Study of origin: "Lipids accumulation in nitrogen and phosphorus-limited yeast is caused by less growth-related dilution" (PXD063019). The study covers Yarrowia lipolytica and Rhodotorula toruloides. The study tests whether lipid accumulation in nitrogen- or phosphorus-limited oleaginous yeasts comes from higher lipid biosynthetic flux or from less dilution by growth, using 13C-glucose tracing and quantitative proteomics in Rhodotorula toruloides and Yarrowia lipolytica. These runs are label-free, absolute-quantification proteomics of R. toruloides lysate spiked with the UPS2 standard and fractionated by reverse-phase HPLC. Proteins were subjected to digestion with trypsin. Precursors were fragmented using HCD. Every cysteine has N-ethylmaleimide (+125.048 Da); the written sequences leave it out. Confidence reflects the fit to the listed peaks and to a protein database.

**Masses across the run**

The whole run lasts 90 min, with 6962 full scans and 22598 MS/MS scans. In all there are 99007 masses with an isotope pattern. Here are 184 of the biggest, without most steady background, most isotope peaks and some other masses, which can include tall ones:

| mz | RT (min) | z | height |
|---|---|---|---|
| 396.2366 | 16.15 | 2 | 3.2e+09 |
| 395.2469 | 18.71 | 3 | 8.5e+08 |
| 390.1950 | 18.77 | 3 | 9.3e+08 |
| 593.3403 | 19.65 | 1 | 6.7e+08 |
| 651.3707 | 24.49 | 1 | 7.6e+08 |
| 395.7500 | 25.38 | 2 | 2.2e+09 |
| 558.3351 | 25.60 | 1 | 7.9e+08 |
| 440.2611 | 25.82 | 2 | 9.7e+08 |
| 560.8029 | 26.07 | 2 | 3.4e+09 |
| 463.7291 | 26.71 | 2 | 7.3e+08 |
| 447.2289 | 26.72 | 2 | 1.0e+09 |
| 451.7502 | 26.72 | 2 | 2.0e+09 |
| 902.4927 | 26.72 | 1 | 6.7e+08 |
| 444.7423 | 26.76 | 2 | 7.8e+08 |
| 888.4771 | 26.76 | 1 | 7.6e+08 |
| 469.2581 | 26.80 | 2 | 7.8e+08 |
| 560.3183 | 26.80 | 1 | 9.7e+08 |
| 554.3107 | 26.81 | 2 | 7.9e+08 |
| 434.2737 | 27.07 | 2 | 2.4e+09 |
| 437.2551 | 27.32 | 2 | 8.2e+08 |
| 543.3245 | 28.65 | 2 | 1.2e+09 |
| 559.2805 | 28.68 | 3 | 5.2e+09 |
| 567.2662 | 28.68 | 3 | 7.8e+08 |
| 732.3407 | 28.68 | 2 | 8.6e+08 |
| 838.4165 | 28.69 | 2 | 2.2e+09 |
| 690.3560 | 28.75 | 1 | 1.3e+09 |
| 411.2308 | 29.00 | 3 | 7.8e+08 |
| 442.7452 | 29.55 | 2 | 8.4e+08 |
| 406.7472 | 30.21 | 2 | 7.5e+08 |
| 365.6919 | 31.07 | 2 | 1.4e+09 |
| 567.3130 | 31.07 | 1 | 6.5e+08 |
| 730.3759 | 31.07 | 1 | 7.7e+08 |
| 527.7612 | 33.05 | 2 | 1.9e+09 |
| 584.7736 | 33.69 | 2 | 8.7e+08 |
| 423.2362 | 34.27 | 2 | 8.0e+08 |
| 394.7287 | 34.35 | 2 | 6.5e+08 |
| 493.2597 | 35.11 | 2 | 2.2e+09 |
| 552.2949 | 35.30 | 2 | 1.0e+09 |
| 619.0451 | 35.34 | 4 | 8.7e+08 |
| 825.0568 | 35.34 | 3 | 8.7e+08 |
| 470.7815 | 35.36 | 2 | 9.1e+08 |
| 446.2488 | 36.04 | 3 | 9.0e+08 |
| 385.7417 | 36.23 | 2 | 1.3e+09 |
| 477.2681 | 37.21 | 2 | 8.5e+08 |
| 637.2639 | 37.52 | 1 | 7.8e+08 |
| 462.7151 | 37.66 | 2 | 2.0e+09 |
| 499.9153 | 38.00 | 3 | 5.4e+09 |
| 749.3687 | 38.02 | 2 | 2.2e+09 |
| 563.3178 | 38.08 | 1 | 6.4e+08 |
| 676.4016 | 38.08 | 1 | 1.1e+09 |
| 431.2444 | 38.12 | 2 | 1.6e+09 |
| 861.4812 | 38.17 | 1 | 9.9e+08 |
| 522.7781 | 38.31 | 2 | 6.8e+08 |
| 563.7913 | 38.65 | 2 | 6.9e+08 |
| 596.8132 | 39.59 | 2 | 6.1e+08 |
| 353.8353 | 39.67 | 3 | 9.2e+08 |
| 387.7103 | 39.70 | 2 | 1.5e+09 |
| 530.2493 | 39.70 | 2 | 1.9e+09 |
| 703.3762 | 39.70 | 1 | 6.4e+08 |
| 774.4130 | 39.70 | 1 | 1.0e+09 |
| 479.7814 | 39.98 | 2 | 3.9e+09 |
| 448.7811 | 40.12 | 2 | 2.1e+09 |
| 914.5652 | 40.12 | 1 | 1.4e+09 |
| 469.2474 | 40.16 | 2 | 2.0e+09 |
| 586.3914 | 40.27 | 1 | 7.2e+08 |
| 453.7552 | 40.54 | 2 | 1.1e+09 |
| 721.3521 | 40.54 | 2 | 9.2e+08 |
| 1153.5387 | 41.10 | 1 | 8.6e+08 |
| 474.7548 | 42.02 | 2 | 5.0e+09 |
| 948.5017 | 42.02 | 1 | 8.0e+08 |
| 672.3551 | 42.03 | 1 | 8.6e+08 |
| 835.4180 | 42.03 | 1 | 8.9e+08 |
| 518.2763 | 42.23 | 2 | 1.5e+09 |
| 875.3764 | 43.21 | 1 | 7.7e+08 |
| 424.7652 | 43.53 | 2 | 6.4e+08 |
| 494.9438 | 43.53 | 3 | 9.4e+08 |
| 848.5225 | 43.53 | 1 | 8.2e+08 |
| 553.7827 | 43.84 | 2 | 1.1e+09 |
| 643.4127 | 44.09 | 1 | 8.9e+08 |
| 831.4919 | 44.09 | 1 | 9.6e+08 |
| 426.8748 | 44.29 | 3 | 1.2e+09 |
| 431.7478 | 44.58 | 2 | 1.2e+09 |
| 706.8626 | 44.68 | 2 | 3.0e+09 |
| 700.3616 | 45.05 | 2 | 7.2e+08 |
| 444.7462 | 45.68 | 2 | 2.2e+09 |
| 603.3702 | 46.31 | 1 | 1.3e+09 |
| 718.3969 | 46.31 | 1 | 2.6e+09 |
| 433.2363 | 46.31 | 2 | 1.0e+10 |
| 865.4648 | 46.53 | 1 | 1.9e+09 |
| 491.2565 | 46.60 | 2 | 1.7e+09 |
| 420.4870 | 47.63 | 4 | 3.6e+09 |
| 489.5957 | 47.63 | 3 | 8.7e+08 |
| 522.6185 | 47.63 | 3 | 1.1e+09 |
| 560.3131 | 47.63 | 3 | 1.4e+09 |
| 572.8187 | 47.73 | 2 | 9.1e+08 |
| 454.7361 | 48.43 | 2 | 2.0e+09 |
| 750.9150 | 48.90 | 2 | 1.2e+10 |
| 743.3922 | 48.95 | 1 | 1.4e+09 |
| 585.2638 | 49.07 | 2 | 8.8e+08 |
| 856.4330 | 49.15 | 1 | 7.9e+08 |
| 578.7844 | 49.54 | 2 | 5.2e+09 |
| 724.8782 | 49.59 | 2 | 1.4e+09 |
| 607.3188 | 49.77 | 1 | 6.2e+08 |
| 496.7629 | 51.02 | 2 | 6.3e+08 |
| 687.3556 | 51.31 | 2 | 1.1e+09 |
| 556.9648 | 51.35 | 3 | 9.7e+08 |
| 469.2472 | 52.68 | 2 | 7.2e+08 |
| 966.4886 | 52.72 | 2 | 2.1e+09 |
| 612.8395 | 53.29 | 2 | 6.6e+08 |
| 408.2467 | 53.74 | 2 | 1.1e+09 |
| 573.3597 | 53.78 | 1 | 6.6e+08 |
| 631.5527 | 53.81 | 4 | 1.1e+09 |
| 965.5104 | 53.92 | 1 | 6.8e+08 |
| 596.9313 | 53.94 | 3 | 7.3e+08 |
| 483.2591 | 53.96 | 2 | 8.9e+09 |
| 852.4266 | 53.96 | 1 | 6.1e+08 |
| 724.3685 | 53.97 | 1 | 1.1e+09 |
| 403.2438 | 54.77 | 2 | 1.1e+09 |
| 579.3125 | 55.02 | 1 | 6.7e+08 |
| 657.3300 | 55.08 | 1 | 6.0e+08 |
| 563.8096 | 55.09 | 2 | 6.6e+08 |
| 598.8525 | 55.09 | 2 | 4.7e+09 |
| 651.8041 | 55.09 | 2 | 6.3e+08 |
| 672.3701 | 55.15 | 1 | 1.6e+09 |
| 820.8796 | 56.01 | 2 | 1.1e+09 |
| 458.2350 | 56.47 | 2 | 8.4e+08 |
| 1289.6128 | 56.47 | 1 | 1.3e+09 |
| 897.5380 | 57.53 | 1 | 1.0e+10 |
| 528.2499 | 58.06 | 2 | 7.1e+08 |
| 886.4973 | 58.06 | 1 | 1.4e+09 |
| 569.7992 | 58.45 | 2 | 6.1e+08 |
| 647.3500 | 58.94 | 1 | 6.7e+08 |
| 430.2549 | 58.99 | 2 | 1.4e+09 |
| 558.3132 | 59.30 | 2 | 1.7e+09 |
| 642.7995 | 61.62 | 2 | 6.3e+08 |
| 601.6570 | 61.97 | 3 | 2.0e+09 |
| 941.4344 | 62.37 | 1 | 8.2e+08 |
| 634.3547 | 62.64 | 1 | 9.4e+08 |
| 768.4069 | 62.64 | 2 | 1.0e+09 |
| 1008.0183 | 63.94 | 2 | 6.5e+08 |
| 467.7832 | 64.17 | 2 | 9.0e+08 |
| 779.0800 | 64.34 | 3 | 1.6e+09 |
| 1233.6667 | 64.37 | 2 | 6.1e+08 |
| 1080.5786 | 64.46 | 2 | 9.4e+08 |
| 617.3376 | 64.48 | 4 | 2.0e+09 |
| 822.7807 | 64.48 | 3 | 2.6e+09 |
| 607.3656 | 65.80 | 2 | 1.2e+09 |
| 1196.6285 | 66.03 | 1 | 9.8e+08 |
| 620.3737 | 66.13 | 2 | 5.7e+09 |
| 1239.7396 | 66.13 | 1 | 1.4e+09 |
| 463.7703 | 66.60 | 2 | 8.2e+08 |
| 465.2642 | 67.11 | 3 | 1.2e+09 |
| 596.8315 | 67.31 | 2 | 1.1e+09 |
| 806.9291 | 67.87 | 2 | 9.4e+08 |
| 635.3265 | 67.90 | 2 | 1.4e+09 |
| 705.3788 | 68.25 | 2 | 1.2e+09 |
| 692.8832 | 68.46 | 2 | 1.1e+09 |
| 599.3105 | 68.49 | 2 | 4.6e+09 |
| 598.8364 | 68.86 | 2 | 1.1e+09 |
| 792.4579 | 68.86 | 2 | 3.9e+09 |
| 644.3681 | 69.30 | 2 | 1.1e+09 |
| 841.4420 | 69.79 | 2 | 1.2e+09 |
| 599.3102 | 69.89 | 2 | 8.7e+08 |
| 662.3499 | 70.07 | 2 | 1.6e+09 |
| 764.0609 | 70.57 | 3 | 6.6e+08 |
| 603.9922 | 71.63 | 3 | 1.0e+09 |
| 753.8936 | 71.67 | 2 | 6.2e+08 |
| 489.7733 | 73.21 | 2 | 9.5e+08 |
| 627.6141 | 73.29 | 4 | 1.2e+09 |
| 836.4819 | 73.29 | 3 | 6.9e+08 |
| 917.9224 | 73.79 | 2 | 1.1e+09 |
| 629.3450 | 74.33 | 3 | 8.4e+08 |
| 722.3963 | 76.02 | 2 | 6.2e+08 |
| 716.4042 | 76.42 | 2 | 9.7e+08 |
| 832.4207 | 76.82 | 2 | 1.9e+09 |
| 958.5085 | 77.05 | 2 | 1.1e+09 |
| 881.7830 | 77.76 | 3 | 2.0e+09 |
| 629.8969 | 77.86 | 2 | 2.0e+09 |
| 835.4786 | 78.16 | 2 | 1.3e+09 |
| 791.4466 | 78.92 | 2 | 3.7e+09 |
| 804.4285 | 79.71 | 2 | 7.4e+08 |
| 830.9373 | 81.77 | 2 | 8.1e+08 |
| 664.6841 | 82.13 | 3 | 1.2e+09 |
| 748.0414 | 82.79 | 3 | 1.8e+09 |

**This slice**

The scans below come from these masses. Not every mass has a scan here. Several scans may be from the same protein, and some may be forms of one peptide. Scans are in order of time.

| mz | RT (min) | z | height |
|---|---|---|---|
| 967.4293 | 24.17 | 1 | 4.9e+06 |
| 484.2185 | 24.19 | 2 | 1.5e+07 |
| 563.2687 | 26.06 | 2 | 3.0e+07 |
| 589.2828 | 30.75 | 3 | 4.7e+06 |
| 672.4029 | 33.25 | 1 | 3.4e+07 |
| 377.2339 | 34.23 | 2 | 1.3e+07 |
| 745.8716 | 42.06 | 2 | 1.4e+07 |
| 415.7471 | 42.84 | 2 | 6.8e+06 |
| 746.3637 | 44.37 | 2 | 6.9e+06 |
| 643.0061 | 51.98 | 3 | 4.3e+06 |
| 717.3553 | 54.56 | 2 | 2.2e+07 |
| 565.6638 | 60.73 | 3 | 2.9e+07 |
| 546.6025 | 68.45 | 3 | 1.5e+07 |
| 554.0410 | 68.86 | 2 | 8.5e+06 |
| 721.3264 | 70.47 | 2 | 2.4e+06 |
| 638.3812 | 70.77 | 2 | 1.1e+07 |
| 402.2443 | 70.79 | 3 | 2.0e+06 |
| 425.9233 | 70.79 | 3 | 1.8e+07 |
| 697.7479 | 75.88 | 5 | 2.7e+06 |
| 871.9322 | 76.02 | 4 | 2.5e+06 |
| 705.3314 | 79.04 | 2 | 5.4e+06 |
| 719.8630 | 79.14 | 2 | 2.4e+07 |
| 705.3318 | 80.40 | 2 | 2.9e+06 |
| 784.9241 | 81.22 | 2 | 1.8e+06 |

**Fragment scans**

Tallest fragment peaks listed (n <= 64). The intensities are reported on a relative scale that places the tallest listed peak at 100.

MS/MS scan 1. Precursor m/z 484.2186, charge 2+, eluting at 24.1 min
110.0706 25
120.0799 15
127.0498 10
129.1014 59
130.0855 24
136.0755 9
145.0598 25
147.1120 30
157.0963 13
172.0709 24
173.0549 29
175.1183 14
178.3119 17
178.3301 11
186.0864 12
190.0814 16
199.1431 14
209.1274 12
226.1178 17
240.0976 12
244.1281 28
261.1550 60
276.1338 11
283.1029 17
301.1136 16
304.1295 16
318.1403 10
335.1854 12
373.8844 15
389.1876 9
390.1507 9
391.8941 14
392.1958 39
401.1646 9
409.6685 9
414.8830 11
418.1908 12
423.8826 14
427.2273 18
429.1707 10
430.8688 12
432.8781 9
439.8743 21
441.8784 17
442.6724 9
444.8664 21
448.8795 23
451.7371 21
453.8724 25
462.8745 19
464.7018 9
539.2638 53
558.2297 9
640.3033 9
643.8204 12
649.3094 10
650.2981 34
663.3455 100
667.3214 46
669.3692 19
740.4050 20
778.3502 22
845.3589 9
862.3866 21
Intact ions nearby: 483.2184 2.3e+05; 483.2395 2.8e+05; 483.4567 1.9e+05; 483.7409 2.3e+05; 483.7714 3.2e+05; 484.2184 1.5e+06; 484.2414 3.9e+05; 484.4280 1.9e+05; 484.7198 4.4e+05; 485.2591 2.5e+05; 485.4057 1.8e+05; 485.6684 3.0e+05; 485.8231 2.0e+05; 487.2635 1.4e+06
Match: DGQQFMNK
P(correct): 0.99
Labelled peaks: imm(F) 120.0799, y1-H2O 129.1014, y1-NH3 130.0855, a2 145.0598, y1 147.1120, b2 173.0549, y2-NH3 244.1281, y2 261.1550, b3-H2O 283.1029, b3 301.1136, y3 392.1958, y7-NH3++ 418.1908, b4 429.1707, y4 539.2638, b5-H2O 558.2297, y5-NH3 650.2981, y5 667.3214, y6-NH3 778.3502

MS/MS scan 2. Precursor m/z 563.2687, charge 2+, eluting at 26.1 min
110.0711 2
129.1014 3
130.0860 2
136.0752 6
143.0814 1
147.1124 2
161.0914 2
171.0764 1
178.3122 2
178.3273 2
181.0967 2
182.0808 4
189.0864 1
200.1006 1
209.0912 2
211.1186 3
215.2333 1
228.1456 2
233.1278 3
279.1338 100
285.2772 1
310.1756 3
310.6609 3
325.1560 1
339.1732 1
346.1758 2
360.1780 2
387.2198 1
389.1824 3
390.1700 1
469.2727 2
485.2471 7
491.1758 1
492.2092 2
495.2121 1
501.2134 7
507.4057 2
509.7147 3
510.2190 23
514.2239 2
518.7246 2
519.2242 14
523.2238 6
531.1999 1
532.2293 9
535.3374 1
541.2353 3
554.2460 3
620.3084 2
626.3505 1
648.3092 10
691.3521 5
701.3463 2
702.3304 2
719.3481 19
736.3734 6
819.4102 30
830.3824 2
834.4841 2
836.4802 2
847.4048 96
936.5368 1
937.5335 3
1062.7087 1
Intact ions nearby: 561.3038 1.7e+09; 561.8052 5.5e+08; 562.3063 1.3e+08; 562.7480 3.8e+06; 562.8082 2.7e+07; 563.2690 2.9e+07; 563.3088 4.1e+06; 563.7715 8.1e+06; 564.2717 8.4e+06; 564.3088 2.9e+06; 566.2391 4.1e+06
Match: ARQEYAQPY
P(correct): 0.99
Labelled peaks: imm(Y) 136.0752, y1 182.0808, b2-NH3 211.1186, b2 228.1456, y2 279.1338, b6++ 360.1780, y3-H2O 389.1824, y3-NH3 390.1700, b4 485.2471, internal QEYA 492.2092, b5 648.3092, a6 691.3521, b6 719.3481, a7 819.4102, b7-NH3 830.3824, b7 847.4048

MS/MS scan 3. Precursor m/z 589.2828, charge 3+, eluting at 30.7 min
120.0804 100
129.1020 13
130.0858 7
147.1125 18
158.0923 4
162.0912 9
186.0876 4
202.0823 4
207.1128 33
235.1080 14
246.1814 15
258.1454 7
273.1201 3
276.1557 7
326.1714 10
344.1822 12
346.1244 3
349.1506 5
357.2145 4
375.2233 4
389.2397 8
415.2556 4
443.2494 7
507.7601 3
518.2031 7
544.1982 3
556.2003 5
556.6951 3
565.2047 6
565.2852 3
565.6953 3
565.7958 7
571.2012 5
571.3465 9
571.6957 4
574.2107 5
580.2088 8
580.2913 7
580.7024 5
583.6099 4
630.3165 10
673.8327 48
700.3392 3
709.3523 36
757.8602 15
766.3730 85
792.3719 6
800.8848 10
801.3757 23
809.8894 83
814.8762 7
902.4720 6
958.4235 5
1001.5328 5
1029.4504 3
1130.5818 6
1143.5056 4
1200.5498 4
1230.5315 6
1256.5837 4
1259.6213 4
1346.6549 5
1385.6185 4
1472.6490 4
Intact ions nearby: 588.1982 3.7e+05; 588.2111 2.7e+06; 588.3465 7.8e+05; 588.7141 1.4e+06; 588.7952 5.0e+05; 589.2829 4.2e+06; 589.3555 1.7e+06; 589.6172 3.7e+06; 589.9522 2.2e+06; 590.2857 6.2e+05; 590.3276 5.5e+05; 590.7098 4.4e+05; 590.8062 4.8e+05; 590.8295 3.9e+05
Match: FSNASEEVNRQDLEK
P(correct): 0.99
Labelled peaks: imm(F) 120.0804, y1-H2O 129.1020, y1-NH3 130.0858, y1 147.1125, internal NA-CO 158.0923, internal NA 186.0876, internal SN 202.0823, a2 207.1128, b2 235.1080, y2-H2O 258.1454, internal SNA 273.1201, y2 276.1557, internal SEE 346.1244, b3 349.1506, y3 389.2397, y9++ 565.7958, precursor-NH3+++ 583.6099, y10++ 630.3165, y11++ 673.8327, y12-H2O++ 700.3392, y12++ 709.3523, y13-NH3++ 757.8602, y13++ 766.3730, y14-H2O++ 800.8848, y14++ 809.8894, y7 902.4720, y8 1001.5328, y9 1130.5818, y10 1259.6213, y11 1346.6549

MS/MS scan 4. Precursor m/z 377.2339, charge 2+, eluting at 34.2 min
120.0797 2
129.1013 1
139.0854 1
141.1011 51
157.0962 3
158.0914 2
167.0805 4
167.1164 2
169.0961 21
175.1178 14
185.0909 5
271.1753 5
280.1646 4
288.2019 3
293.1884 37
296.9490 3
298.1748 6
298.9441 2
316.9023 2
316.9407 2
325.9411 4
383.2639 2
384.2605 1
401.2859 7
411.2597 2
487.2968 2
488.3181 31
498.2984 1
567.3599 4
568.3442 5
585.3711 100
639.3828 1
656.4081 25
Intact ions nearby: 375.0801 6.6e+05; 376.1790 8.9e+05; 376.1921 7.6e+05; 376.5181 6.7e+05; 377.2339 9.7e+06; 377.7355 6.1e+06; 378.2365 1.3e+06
Match: PAPLSLR
P(correct): 0.25
Could also be: PAPSIIR [0.25]; PAPSLLR [0.25]
Labelled peaks (best match): a2 141.1011, y1-NH3 158.0914, b2 169.0961, y1 175.1178, y2-NH3 271.1753, internal PLS-H2O 280.1646, y2 288.2019, y5++ 293.1884, internal PLS 298.1748, internal PLSL 411.2597, y4 488.3181, y5-H2O 567.3599, y5-NH3 568.3442, y5 585.3711, y6-NH3 639.3828, y6 656.4081

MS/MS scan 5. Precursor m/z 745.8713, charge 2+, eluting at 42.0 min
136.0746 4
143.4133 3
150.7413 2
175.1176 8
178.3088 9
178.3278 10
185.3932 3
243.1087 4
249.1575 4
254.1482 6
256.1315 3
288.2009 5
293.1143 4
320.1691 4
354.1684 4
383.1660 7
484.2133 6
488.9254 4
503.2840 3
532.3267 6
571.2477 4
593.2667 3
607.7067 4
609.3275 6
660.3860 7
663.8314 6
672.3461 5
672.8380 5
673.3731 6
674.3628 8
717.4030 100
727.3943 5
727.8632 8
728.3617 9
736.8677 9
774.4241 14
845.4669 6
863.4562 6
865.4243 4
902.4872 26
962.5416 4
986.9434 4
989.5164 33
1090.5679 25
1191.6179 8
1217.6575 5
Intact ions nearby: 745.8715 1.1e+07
Match: GAGGGTTSGANGAMILR
P(correct): 0.99
Labelled peaks: y1 175.1176, b4 243.1087, y2 288.2009, b6-H2O 383.1660, b7-H2O 484.2133, y4 532.3267, b8-H2O 571.2477, y6 660.3860, y15-H2O++ 672.8380, precursor-H2O++ 736.8677, y7 774.4241, y8 845.4669, y9 902.4872, y10 989.5164, y11 1090.5679, y12 1191.6179

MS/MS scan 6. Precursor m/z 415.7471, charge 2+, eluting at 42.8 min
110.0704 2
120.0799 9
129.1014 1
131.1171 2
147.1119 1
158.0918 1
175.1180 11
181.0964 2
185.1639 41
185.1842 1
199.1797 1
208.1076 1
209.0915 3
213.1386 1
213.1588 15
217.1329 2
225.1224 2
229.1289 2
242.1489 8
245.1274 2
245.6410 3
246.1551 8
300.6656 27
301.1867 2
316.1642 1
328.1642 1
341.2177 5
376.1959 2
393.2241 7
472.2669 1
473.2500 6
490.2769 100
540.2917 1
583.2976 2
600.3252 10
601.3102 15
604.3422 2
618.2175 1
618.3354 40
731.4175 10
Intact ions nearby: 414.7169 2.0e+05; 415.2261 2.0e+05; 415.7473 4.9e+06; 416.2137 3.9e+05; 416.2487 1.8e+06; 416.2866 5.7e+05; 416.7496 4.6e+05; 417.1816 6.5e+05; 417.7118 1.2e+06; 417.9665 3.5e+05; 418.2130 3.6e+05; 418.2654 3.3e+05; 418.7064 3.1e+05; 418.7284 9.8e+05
Match: VLQPFAR
P(correct): 0.99
Labelled peaks: imm(F) 120.0799, y1-NH3 158.0918, y1 175.1180, a2 185.1639, b2 213.1588, internal PF-CO 217.1329, y2-NH3 229.1289, internal LQ 242.1489, internal PF 245.1274, y4++ 245.6410, y2 246.1551, internal PFA 316.1642, b3 341.2177, y3-NH3 376.1959, y3 393.2241, y4-H2O 472.2669, y4-NH3 473.2500, y4 490.2769, y5-NH3 601.3102, y5 618.3354, y6 731.4175

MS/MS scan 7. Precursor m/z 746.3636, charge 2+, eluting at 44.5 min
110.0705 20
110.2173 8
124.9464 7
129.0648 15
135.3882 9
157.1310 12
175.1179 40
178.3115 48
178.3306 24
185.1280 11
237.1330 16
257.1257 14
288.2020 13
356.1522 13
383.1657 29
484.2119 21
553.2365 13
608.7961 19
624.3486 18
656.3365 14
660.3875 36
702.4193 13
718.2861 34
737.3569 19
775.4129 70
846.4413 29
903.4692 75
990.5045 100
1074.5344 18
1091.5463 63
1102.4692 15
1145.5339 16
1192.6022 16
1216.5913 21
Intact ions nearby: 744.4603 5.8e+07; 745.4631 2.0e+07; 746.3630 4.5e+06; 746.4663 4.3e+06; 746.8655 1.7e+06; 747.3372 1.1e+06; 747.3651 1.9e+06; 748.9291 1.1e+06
Against scan 5, this peptide measures about 0.98 Da heavier. The peaks in common include scan 5's y1, y2 and y6. Moved by the same mass: that scan's y7 to 775.4129, y8 to 846.4413, y9 to 903.4692, y10 to 990.5045, y11 to 1091.5463.
Match: GAGGGTTSGAN[Deamidated]GAMILR
P(correct): 0.99
Labelled peaks: b2 129.0648, y1 175.1179, y2 288.2020, b6-H2O 383.1657, b7-H2O 484.2119, y6 660.3875, precursor-H2O++ 737.3569, y7 775.4129, y8 846.4413, y9 903.4692, y10 990.5045, y11-NH3 1074.5344, y11 1091.5463, y12 1192.6022

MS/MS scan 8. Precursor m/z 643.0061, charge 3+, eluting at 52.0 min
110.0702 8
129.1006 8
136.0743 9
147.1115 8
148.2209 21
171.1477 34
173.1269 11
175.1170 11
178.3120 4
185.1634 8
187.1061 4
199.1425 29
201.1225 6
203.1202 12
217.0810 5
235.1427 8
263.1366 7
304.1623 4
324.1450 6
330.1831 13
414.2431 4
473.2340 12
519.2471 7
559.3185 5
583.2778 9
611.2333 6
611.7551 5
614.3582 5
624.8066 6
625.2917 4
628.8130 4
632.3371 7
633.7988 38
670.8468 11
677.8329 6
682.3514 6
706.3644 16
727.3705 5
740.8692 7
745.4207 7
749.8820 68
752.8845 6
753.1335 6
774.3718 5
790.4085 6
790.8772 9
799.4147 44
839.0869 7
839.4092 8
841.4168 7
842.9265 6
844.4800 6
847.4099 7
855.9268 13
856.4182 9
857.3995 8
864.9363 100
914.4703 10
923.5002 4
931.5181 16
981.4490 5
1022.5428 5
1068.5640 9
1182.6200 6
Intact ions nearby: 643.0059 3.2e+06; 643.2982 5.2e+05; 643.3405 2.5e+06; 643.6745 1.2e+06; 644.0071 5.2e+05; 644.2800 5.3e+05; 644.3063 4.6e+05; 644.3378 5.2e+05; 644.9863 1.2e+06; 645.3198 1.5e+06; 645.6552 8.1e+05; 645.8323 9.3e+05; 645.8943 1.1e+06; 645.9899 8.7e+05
Match: VVMVSAGTNHSVLLAESGR
P(correct): 0.99
Labelled peaks: imm(H) 110.0702, a2 171.1477, y1 175.1170, internal VS 187.1061, b2 199.1425, internal ES 217.0810, b3 330.1831, y5 519.2471, b12-NH3++ 583.2778, y6 632.3371, y13++ 670.8468, y14++ 706.3644, b8-H2O 727.3705, y15-H2O++ 740.8692, y7 745.4207, y15++ 749.8820, y16-H2O++ 790.4085, y16++ 799.4147, b9-H2O 841.4168, y8 844.4800, y17-H2O++ 855.9268, y17-NH3++ 856.4182, y17++ 864.9363, y18++ 914.4703, y9 931.5181, y10 1068.5640, y11 1182.6200

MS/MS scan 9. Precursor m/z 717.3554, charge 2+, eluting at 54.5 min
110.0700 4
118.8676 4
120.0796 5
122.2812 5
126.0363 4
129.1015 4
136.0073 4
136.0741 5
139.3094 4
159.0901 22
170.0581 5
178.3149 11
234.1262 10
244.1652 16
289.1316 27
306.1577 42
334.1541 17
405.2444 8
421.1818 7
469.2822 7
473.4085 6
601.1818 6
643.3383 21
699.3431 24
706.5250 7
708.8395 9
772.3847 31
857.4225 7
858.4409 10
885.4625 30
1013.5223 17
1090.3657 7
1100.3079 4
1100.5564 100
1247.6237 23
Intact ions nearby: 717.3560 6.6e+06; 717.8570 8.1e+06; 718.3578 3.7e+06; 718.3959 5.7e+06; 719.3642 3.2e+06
Match: WFSQLESSGPAPK
P(correct): 0.99
Labelled peaks: imm(F) 120.0796, y1-H2O 129.1015, imm(W) 159.0901, y2 244.1652, a2 306.1577, b2 334.1541, b3 421.1818, y7 643.3383, precursor-NH3++ 708.8395, y8 772.3847, y9 885.4625, y10 1013.5223, y11 1100.5564, y12 1247.6237

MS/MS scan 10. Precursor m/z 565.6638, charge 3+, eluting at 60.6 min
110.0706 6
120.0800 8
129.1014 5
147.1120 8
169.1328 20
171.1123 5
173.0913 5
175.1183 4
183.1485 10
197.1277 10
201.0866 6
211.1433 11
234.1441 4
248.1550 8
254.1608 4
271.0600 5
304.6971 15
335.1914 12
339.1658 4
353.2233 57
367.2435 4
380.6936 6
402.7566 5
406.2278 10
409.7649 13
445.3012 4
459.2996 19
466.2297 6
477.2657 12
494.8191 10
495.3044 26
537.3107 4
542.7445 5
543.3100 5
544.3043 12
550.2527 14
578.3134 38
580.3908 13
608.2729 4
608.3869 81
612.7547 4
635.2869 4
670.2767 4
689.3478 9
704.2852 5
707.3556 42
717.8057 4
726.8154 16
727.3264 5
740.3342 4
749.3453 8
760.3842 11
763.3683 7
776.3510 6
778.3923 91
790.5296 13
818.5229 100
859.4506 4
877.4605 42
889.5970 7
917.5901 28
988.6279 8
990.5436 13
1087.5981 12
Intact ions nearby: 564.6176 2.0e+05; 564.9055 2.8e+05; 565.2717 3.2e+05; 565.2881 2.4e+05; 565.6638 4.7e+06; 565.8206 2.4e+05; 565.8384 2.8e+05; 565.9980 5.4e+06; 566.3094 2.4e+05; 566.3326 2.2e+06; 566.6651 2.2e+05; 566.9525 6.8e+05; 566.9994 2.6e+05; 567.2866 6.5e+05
Match: RPIQLPLVAETAATSK
P(correct): 0.99
Labelled peaks: y1-H2O 129.1014, y1 147.1120, internal VA 171.1123, internal TA 173.0913, b3-H2O++ 175.1183, internal PI-CO 183.1485, internal AE 201.0866, internal PI 211.1433, y2 234.1441, b4++ 248.1550, b2 254.1608, b5++ 304.6971, y3 335.1914, b6++ 353.2233, b3 367.2435, y8-H2O++ 380.6936, y4 406.2278, b7++ 409.7649, b8++ 459.2996, y5 477.2657, b9++ 494.8191, b4 495.3044, y11++ 544.3043, y6 578.3134, a5 580.3908, b5 608.3869, y7-H2O 689.3478, y7 707.3556, y8-H2O 760.3842, y8 778.3923, a7 790.5296, b7 818.5229, y9-H2O 859.4506, y9 877.4605, a8 889.5970, b8 917.5901, b9 988.6279, y10 990.5436, y11 1087.5981

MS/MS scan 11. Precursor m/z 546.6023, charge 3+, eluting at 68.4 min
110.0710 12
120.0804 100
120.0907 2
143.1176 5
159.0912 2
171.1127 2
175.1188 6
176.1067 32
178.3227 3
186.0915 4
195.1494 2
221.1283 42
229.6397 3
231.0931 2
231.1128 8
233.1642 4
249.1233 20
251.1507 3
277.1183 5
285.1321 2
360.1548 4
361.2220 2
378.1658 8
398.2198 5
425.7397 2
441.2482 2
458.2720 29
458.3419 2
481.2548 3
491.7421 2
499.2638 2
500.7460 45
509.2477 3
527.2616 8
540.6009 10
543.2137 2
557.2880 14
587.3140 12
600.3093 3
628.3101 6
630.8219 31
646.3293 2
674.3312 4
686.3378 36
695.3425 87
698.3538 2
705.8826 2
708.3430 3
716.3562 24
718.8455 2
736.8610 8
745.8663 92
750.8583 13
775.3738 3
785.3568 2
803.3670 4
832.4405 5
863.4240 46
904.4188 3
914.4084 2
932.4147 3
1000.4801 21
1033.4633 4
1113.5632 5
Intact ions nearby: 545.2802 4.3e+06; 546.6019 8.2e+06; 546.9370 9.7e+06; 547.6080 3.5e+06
Match: FTEFLHFEEPSVR
P(correct): 0.99
Labelled peaks: imm(H) 110.0710, imm(F) 120.0804, y1 175.1188, a2 221.1283, y4++ 229.6397, b2-H2O 231.1128, b2 249.1233, internal LH 251.1507, internal EF 277.1183, internal HF 285.1321, b3-H2O 360.1548, y3 361.2220, b3 378.1658, internal FLH 398.2198, y4-NH3 441.2482, y4 458.2720, y8-H2O++ 491.7421, y8++ 500.7460, internal EFLH 527.2616, precursor-H2O+++ 540.6009, y9++ 557.2880, y5 587.3140, y10++ 630.8219, y11-H2O++ 686.3378, y11++ 695.3425, y6 716.3562, y12-H2O++ 736.8610, y12++ 745.8663, b6 775.3738, y7 863.4240, y8 1000.4801, y9 1113.5632

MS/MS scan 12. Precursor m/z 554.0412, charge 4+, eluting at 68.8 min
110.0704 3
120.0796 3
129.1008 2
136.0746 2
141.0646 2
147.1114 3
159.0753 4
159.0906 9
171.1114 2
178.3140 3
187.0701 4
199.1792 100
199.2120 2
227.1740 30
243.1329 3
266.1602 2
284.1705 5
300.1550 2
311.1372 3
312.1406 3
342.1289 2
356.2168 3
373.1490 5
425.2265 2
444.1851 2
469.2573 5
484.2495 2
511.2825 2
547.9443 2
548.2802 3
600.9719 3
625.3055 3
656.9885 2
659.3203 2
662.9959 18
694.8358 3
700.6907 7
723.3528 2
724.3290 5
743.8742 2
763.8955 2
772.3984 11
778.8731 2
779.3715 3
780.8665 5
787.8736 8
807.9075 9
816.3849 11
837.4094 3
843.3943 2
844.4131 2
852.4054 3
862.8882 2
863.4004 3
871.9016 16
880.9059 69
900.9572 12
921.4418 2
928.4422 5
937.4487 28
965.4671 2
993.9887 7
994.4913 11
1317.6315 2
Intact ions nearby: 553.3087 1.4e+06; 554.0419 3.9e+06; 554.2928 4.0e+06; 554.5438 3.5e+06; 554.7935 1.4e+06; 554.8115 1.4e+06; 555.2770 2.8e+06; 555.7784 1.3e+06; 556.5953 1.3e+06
Match: unassigned

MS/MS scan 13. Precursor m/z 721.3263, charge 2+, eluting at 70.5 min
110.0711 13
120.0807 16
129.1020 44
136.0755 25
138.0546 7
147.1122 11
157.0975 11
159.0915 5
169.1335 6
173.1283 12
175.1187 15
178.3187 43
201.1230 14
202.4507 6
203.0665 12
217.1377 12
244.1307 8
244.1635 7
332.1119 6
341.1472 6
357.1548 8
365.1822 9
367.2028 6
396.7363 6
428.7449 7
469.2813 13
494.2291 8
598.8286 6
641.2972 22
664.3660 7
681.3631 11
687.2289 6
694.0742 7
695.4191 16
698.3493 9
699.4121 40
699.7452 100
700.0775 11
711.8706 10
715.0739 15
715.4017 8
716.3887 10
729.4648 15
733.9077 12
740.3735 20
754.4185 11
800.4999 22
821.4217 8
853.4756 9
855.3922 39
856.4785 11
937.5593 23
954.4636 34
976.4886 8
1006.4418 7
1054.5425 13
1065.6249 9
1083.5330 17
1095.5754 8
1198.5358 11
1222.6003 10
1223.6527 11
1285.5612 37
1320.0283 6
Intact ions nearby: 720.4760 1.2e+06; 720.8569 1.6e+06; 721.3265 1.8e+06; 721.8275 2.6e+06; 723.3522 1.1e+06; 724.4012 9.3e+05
Match: GVSDEVDVFEW[Dioxidation]K
P(correct): 0.90
Labelled peaks: imm(F) 120.0807, a2 129.1020, y1 147.1122, b2 157.0975, imm(W) 159.0915, b3 244.1307, internal SDE 332.1119, b4-H2O 341.1472, y2 365.1822, y3 494.2291, y4 641.2972, y5 740.3735, y6 855.3922, y7 954.4636, y9 1198.5358, y10 1285.5612

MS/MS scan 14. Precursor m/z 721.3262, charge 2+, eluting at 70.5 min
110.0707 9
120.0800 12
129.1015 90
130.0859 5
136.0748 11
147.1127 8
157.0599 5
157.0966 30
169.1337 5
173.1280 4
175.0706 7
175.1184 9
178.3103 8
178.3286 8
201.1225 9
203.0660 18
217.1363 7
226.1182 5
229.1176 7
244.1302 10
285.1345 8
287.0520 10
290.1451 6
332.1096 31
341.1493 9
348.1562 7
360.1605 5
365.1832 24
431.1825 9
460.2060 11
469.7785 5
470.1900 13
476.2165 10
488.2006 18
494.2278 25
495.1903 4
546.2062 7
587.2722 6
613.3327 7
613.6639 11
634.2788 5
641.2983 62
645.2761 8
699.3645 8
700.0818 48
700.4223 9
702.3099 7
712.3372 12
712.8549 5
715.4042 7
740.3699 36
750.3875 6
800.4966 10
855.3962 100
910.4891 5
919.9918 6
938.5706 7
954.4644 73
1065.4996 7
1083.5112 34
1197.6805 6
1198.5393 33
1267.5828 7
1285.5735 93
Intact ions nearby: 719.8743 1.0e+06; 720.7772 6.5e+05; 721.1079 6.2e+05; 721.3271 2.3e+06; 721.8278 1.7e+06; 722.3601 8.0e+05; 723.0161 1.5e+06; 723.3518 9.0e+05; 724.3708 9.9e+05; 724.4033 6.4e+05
Same precursor as scan 13 and at about the same time. Recurring here: scan 13's y2, y3, y4, y5, y6, y7, y9 and y10.
Match: GVSDEVDVFEW[Dioxidation]K
P(correct): 0.90
Labelled peaks: imm(F) 120.0800, a2 129.1015, y1-NH3 130.0859, y1 147.1127, b2 157.0966, internal SD 203.0660, b3-H2O 226.1182, b3 244.1302, internal SDE 332.1096, b4-H2O 341.1493, y2-NH3 348.1562, y2 365.1832, internal VSDE 431.1825, a5 460.2060, b5-H2O 470.1900, y3-H2O 476.2165, b5 488.2006, y3 494.2278, internal FEW[Dioxidation] 495.1903, b6 587.2722, y10-H2O++ 634.2788, y4 641.2983, b7 702.3099, precursor-H2O++ 712.3372, y5 740.3699, y6 855.3962, y7 954.4644, y8-H2O 1065.4996, y8 1083.5112, y9 1198.5393, y10 1285.5735

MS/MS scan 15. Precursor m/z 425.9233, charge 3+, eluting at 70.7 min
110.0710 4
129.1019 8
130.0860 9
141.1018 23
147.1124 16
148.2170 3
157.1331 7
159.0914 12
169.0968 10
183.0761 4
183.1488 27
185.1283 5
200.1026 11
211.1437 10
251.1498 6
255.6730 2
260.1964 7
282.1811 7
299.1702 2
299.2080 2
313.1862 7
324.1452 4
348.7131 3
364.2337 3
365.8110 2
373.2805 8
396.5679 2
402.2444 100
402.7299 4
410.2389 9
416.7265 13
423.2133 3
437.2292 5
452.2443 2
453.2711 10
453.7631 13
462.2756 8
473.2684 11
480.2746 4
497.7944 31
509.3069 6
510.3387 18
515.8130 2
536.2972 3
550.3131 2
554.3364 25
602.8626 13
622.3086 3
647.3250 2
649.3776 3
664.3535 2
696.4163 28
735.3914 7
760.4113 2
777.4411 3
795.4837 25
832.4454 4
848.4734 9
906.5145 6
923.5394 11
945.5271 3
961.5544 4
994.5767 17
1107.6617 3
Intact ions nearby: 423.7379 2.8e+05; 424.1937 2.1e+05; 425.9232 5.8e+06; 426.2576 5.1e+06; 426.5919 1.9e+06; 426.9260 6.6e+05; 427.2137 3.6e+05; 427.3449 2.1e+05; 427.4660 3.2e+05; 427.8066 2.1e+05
Match: APLAQVWHLIK
P(correct): 0.99
Labelled peaks: imm(H) 110.0710, y1-H2O 129.1019, y1-NH3 130.0860, a2 141.1018, y1 147.1124, internal LA-CO 157.1331, imm(W) 159.0914, b2 169.0968, internal PL-CO 183.1488, internal LA 185.1283, internal AQ 200.1026, internal PL 211.1437, internal HL 251.1498, y4++ 255.6730, y2 260.1964, b3 282.1811, internal AQV 299.1702, internal LAQ 313.1862, internal WH 324.1452, y5++ 348.7131, internal HLI 364.2337, y3 373.2805, y10+++ 402.2444, internal PLAQ 410.2389, internal VWH 423.2133, internal WHL 437.2292, b8++ 452.2443, y7-NH3++ 453.7631, y7++ 462.2756, y8++ 497.7944, internal PLAQV 509.3069, y4 510.3387, internal VWHL 536.2972, internal WHLI 550.3131, y9++ 554.3364, y10++ 602.8626, y5 696.4163, y6 795.4837, y7-NH3 906.5145, y7 923.5394, y8 994.5767, y9 1107.6617

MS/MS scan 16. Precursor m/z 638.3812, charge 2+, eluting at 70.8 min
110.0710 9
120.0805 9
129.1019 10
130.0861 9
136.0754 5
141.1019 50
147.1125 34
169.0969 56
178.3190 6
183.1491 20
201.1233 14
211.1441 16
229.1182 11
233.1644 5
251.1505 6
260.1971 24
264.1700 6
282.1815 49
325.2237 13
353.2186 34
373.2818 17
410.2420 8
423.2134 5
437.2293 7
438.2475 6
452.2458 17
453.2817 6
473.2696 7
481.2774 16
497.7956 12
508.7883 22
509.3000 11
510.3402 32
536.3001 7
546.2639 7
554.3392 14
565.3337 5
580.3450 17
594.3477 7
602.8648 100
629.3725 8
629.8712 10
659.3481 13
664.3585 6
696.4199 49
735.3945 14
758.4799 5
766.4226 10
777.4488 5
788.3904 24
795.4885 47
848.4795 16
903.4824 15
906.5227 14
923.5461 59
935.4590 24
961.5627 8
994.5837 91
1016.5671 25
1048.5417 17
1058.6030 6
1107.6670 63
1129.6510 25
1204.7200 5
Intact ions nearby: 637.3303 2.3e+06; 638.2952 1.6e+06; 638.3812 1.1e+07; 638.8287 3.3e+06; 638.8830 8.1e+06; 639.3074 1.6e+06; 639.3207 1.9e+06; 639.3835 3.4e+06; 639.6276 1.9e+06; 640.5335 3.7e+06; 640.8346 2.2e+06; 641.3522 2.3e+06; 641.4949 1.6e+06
The same neutral mass as scan 15, at another charge and at about the same time. Shared peaks include scan 15's y5, y6, y7, y8, y8++, y9, y9++ and y10++.
Match: APLAQVWHLIK
P(correct): 0.99
Labelled peaks: imm(H) 110.0710, y1-H2O 129.1019, y1-NH3 130.0861, a2 141.1019, y1 147.1125, b2 169.0969, internal PL-CO 183.1491, internal PL 211.1441, internal HL 251.1505, y2 260.1971, b3-H2O 264.1700, b3 282.1815, a4 325.2237, b4 353.2186, y3 373.2818, internal PLAQ 410.2420, internal VWH 423.2134, internal WHL 437.2293, b8++ 452.2458, a5 453.2817, b5 481.2774, y8++ 497.7956, b9++ 508.7883, y4 510.3402, internal VWHL 536.3001, y9++ 554.3392, b10++ 565.3337, b6 580.3450, y10-NH3++ 594.3477, y10++ 602.8648, precursor-H2O++ 629.3725, precursor-NH3++ 629.8712, y5 696.4199, b7 766.4226, y6 795.4885, b8 903.4824, y7-NH3 906.5227, y7 923.5461, y8 994.5837, b9 1016.5671, y9 1107.6670, b10 1129.6510, y10 1204.7200

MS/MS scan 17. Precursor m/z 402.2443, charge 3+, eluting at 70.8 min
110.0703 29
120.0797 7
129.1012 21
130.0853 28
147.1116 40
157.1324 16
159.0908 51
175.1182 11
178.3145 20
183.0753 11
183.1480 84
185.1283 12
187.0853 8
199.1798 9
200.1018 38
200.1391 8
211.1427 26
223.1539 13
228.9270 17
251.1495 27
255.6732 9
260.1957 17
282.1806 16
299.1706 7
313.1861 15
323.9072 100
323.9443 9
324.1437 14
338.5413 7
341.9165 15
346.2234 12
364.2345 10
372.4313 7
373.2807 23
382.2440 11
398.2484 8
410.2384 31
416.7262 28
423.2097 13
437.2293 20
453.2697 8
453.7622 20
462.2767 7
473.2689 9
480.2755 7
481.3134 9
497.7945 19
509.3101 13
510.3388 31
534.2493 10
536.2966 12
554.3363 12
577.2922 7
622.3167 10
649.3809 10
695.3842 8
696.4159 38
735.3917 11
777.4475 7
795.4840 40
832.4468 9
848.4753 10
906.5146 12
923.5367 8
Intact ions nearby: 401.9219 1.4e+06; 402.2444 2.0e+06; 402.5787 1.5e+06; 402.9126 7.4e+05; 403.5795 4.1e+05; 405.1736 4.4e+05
Against scan 16, the neutral mass is about 71.04 Da lighter. The two peak together, so the shorter may have broken off the longer in the ion source. The peaks in common include scan 16's y2, y3, y4, y5, y6, y7, y8++ and y9++. Shifted by that mass: scan 16's b3 to 211.1427 (b2 here), b4 to 282.1806 (b3 here), b5 to 410.2384 (b4 here), b6 to 509.3101 (b5 here), b7 to 695.3842 (b6 here).
Match: PLAQVWHLIK
P(correct): 0.99
Labelled peaks: imm(H) 110.0703, y1-H2O 129.1012, y1-NH3 130.0853, y1 147.1116, internal LA-CO 157.1324, imm(W) 159.0908, a2 183.1480, internal LA 185.1283, internal AQ 200.1018, b2 211.1427, internal HL-CO 223.1539, internal HL 251.1495, y4++ 255.6732, y2 260.1957, b3 282.1806, internal AQV 299.1706, internal LAQ 313.1861, internal WH 324.1437, internal HLI 364.2345, y3 373.2807, a4 382.2440, y6++ 398.2484, b4 410.2384, b7++ 416.7262, internal VWH 423.2097, internal WHL 437.2293, y7-NH3++ 453.7622, y7++ 462.2767, b8++ 473.2689, a5 481.3134, y8++ 497.7945, b5 509.3101, y4 510.3388, internal VWHL 536.2966, y9++ 554.3363, b6 695.3842, y5 696.4159, y6 795.4840, b7 832.4468, y7-NH3 906.5146, y7 923.5367

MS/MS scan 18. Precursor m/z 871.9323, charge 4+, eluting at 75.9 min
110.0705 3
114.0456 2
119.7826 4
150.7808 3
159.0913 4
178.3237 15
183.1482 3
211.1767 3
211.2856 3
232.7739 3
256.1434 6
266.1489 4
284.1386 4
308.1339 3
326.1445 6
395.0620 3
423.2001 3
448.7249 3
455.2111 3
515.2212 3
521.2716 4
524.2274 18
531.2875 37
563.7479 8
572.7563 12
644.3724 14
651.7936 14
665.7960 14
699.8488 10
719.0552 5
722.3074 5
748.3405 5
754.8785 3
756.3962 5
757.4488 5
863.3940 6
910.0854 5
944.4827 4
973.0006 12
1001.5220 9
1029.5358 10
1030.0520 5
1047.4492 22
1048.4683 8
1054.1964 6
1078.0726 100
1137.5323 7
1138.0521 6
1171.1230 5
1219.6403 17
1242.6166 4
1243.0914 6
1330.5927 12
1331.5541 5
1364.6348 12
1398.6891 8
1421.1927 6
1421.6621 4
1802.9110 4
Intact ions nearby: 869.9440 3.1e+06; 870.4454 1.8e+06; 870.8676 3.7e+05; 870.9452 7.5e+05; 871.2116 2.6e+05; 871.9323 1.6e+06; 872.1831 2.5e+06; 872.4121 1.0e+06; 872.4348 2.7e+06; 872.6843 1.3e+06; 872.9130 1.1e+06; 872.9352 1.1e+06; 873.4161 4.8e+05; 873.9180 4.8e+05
Match: TSHPSHTPSDPWPLSYRPTEPIEDILPTSAR
P(correct): 0.90
Labelled peaks: imm(H) 110.0705, imm(W) 159.0913, internal PW-CO 256.1434, y5++ 266.1489, internal PW 284.1386, b3-H2O 308.1339, b3 326.1445, b4 423.2001, internal PIED 455.2111, b10-H2O++ 515.2212, b10++ 524.2274, y5 531.2875, b11-H2O++ 563.7479, b11++ 572.7563, y6 644.3724, b12++ 665.7960, y19+++ 719.0552, b7 748.3405, y7 757.4488, b24+++ 910.0854, y17++ 973.0006, y9 1001.5220, y18++ 1029.5358, b10 1047.4492, y19++ 1078.0726, b20++ 1137.5323, y20++ 1171.1230, y21++ 1219.6403, b22++ 1242.6166, b12 1330.5927, b24++ 1364.6348, b25++ 1421.1927

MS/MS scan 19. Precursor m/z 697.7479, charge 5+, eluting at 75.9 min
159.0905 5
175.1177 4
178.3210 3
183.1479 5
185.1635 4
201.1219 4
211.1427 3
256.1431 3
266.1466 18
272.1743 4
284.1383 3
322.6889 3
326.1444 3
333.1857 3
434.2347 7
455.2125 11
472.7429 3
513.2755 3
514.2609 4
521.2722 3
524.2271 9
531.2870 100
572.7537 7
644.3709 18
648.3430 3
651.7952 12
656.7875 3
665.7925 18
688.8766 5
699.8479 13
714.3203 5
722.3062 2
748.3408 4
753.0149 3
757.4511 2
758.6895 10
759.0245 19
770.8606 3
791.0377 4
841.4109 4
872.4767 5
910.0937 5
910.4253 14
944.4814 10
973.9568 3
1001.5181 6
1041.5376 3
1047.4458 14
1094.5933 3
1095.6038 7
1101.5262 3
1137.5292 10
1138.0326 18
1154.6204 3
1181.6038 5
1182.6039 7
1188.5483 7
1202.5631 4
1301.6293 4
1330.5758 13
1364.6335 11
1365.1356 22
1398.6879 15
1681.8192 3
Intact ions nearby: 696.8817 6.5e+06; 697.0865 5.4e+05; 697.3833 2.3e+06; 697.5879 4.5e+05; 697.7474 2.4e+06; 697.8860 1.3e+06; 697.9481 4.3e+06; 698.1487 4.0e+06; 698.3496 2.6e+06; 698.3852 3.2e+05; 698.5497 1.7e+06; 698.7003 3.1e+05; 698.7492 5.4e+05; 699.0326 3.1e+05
The same neutral mass as scan 18, at another charge and at about the same time. Shared peaks include scan 18's b20++, b24++, b24+++, y5, y5++, y6, y7 and y9.
Match: TSHPSHTPSDPWPLSYRPTEPIEDILPTSAR
P(correct): 0.99
Labelled peaks: imm(W) 159.0905, y1 175.1177, internal PL-CO 183.1479, internal LS 201.1219, internal PL 211.1427, internal PW-CO 256.1431, y5++ 266.1466, internal PW 284.1383, y6++ 322.6889, b3 326.1444, y3 333.1857, y4 434.2347, internal PIED 455.2125, y5-H2O 513.2755, y5-NH3 514.2609, b10++ 524.2271, y5 531.2870, b11++ 572.7537, y6 644.3709, b12-H2O++ 656.7875, b12++ 665.7925, b13++ 714.3203, b7 748.3408, y7 757.4511, b20+++ 758.6895, b20+++ isotope 759.0245, b14++ 770.8606, b21+++ 791.0377, y8 872.4767, b24+++ 910.0937, b24+++ isotope 910.4253, b17++ 973.9568, y9 1001.5181, b10 1047.4458, b20++ 1137.5292, b20++ isotope 1138.0326, b12 1330.5758, b24++ 1364.6335, b24++ isotope 1365.1356

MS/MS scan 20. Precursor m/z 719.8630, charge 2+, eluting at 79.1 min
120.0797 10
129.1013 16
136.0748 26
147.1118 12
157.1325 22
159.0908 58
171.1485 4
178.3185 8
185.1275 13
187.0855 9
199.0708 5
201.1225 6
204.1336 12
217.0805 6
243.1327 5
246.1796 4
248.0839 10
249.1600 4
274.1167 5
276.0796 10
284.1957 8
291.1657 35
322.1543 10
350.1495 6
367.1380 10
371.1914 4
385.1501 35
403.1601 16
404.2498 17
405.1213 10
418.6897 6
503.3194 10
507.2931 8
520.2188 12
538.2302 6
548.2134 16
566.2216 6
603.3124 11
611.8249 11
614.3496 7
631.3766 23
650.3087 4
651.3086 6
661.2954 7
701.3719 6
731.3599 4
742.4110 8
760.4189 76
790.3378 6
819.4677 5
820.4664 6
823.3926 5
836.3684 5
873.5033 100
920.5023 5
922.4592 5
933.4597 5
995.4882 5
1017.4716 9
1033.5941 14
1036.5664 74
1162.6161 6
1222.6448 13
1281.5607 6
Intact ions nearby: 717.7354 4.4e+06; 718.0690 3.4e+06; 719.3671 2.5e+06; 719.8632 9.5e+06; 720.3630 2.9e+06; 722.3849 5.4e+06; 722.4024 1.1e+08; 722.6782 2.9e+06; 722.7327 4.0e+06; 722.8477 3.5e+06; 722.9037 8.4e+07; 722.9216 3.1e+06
Match: ESWYLEQVLSGK
P(correct): 0.99
Labelled peaks: y1-H2O 129.1013, imm(Y) 136.0748, y1 147.1118, imm(W) 159.0908, b2-H2O 199.0708, internal LS 201.1225, y2 204.1336, b2 217.0805, internal LE 243.1327, internal SW 274.1167, y3 291.1657, internal WY-CO 322.1543, internal WY 350.1495, internal LEQ 371.1914, b3-H2O 385.1501, b3 403.1601, y4 404.2498, y5 503.3194, a4 538.2302, b4-H2O 548.2134, b4 566.2216, y10-NH3++ 603.3124, y10++ 611.8249, y6-NH3 614.3496, y6 631.3766, b5-H2O 661.2954, y7-H2O 742.4110, y7 760.4189, b6-H2O 790.3378, y8 873.5033, b8-H2O 1017.4716, y9 1036.5664, y10 1222.6448

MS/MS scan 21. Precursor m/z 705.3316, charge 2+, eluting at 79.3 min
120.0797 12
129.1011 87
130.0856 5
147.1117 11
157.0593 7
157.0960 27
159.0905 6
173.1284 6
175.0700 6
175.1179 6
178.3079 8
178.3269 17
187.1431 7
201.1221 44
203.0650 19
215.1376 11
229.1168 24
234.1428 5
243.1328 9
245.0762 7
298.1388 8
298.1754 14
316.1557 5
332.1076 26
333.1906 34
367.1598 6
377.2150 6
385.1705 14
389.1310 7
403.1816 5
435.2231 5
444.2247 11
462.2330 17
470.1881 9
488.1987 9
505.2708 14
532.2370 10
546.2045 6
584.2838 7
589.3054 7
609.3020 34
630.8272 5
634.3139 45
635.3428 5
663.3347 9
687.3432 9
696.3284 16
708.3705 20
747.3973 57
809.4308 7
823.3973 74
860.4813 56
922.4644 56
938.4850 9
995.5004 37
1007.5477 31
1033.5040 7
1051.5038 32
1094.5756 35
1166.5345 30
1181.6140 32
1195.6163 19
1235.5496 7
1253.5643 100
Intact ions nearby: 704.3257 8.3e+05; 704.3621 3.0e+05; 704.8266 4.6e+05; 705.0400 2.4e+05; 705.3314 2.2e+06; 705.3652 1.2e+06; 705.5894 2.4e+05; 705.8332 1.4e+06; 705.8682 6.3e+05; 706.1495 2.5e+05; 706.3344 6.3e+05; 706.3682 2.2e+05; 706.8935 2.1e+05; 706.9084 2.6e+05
Compared with scan 14, the neutral mass is about 31.99 Da lighter. The peaks in common include that scan's b2, b5 and y1. Shifted by that mass: that scan's y2 to 333.1906, y3 to 462.2330, y4 to 609.3020, y5 to 708.3705, y6 to 823.3973.
Match: GVSDEVDVFEWK
P(correct): 0.99
Labelled peaks: imm(F) 120.0797, a2 129.1011, y1-NH3 130.0856, y1 147.1117, b2 157.0960, imm(W) 159.0905, internal SD-CO 175.0700, internal SD 203.0650, internal DE 245.0762, internal SDE 332.1076, y2 333.1906, y3-H2O 444.2247, y3 462.2330, b5-H2O 470.1881, b5 488.1987, y4 609.3020, precursor-H2O++ 696.3284, y5 708.3705, y6 823.3973, y7 922.4644, y8-H2O 1033.5040, y8 1051.5038, y9 1166.5345, y10-H2O 1235.5496, y10 1253.5643
Apparently also in the isolation window: DLSSFLIEQTTR (2+, m/z 705.37): y1 175.1179, b2 229.1168, y3 377.2150, b4 403.1816, y4 505.2708, y5 634.3139, b6 663.3347, y6 747.3973, y7 860.4813, y8 1007.5477, y9 1094.5756, y10 1181.6140

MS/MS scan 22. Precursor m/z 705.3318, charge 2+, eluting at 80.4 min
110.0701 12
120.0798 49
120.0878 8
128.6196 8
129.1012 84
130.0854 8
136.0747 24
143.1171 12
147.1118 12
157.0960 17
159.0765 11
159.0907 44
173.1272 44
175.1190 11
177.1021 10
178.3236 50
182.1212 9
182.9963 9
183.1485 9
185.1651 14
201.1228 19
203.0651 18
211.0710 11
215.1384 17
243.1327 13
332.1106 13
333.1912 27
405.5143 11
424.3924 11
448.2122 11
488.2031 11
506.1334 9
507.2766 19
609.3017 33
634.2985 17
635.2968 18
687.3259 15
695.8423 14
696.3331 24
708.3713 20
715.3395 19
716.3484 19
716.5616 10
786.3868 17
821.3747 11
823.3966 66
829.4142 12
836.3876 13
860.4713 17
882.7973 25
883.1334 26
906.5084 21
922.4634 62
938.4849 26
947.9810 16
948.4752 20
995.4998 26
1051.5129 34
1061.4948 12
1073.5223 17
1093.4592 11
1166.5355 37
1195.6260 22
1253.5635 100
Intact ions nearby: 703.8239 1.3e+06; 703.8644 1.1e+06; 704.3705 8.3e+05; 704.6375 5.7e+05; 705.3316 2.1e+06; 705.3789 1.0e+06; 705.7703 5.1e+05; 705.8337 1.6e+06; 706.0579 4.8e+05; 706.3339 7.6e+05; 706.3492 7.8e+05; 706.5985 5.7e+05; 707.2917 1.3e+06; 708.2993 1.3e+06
Same precursor as scan 21. Recurring here: scan 21's y2, y4, y5, y6, y7, y8, y9 and y10.
Match: GVSDEVDVFEWK
P(correct): 0.99
Labelled peaks: imm(F) 120.0798, a2 129.1012, y1-NH3 130.0854, y1 147.1118, b2 157.0960, imm(W) 159.0907, internal SD 203.0651, internal SDE 332.1106, y2 333.1912, b5 488.2031, y4 609.3017, precursor-H2O++ 696.3331, y5 708.3713, y6 823.3966, y7 922.4634, y8 1051.5129, y9 1166.5355, y10 1253.5635

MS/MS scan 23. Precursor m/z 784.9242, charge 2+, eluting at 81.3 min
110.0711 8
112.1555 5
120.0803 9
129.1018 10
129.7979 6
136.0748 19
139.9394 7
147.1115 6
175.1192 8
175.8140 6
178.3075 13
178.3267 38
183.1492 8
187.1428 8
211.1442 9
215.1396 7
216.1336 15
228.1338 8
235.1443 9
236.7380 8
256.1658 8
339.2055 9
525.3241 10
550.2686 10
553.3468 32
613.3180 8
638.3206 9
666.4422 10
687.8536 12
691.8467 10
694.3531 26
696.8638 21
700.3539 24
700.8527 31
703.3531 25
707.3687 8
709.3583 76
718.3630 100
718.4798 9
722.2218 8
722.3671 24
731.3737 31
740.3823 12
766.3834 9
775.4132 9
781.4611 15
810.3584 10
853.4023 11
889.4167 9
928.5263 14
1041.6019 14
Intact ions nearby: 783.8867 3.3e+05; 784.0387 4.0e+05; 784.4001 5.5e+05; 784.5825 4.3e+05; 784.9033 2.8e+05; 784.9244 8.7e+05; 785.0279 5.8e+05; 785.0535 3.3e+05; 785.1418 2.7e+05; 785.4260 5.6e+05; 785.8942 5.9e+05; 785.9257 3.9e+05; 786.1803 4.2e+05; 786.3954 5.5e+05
Match: VGANGELFDLPPALR
P(correct): 0.90
Labelled peaks: imm(F) 120.0803, a2 129.1018, y1 175.1192, b3 228.1338, y5 553.3468, y6 666.4422, y7 781.4611, y8 928.5263, y9 1041.6019

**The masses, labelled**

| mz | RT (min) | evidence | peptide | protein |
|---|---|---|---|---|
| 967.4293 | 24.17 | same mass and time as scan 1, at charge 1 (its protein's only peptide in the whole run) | DGQQFMNK | Protein transporter Sec61 subunit gamma (A0A061B1J7) (rests on one peptide) |
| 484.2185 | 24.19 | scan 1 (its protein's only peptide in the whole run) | DGQQFMNK | Protein transporter Sec61 subunit gamma (A0A061B1J7) (rests on one peptide) |
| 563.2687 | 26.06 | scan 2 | ARQEYAQPY | RHTO0S06e06480g1_1 (A0A061AW45) |
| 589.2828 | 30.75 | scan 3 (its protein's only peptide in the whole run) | FSNASEEVNRQDLEK | D-lactate dehydrogenase (cytochrome) (A0A0K3CBV1) (rests on one peptide) |
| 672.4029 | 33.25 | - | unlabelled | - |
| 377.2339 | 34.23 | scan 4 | PAPLSLR (only a guess) | - |
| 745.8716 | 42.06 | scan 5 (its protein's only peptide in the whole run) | GAGGGTTSGANGAMILR | BY PROTMAP: gi|472588366|gb|EMS25838.1| ABC transporter [Rhodosporidium toruloides NP11] gi|647396157|emb|CDR38180.1| RHTO0S03e05226g1_1 [Rhodosporidium toruloides] (A0A0K3CCD0) (rests on one peptide) |
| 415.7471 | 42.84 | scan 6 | VLQPFAR | Uncharacterized protein (A0A2T0A8D7) |
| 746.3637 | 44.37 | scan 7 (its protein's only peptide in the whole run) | GAGGGTTSGAN[Deamidated]GAMILR | BY PROTMAP: gi|472588366|gb|EMS25838.1| ABC transporter [Rhodosporidium toruloides NP11] gi|647396157|emb|CDR38180.1| RHTO0S03e05226g1_1 [Rhodosporidium toruloides] (A0A0K3CCD0) (rests on one peptide) |
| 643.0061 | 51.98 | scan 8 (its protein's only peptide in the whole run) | VVMVSAGTNHSVLLAESGR | Regulator of chromosome condensation 1/beta-lactamase-inhibitor protein II (A0A2T0AFZ0) (rests on one peptide) |
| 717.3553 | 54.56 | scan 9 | WFSQLESSGPAPK | RHTO0S12e04016g1_1 (A0A061BAK4) |
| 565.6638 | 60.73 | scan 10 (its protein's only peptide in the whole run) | RPIQLPLVAETAATSK | BY PROTMAP: gi|472583864|gb|EMS21480.1| Ras GTPase-activating protein [Rhodosporidium toruloides NP11] gi|647403649|emb|CDR49740.1| RHTO0S31e00562g1_1 [Rhodosporidium toruloides] (A0A0K3CRN1) (rests on one peptide) |
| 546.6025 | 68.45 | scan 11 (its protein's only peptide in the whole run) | FTEFLHFEEPSVR | RHTO0S19e03180g1_1 (A0A061BNR7) (rests on one peptide) |
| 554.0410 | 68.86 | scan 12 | unlabelled | - |
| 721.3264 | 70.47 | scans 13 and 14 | GVSDEVDVFEW[Dioxidation]K | RHTO0S12e04016g1_1 (A0A061BAK4) |
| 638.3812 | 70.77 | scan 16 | APLAQVWHLIK | RHTO0S12e04016g1_1 (A0A061BAK4) |
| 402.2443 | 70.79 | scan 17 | PLAQVWHLIK | RHTO0S12e04016g1_1 (A0A061BAK4) |
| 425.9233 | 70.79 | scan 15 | APLAQVWHLIK | RHTO0S12e04016g1_1 (A0A061BAK4) |
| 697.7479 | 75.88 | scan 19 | TSHPSHTPSDPWPLSYRPTEPIEDILPTSAR | Uncharacterized protein (A0A2T0A8D7) |
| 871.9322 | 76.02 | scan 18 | TSHPSHTPSDPWPLSYRPTEPIEDILPTSAR | Uncharacterized protein (A0A2T0A8D7) |
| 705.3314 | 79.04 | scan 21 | GVSDEVDVFEWK | RHTO0S12e04016g1_1 (A0A061BAK4) |
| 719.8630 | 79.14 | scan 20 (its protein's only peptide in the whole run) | ESWYLEQVLSGK | Quinonprotein alcohol dehydrogenase-like superfamily (A0A0K3C681) (rests on one peptide) |
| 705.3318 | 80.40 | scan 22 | GVSDEVDVFEWK | RHTO0S12e04016g1_1 (A0A061BAK4) |
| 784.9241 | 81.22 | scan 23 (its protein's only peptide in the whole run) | VGANGELFDLPPALR | Ataxin-10 homolog (A0A0K3C7T0) (rests on one peptide) |

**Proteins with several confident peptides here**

- Scans 6, 18 and 19: 2 peptides of Uncharacterized protein (AAT19DRAFT_14635, A0A2T0A8D7). These scans cover residues 502-532 and 945-951 of its 1241 residues.
- Scans 9, 13, 14, 15, 16, 17, 21 and 22: 4 peptides of RHTO0S12e04016g1_1 (FGENESH: predicted gene_14.100, A0A061BAK4). These scans cover residues 18-28 and 35-59 of its 151 residues.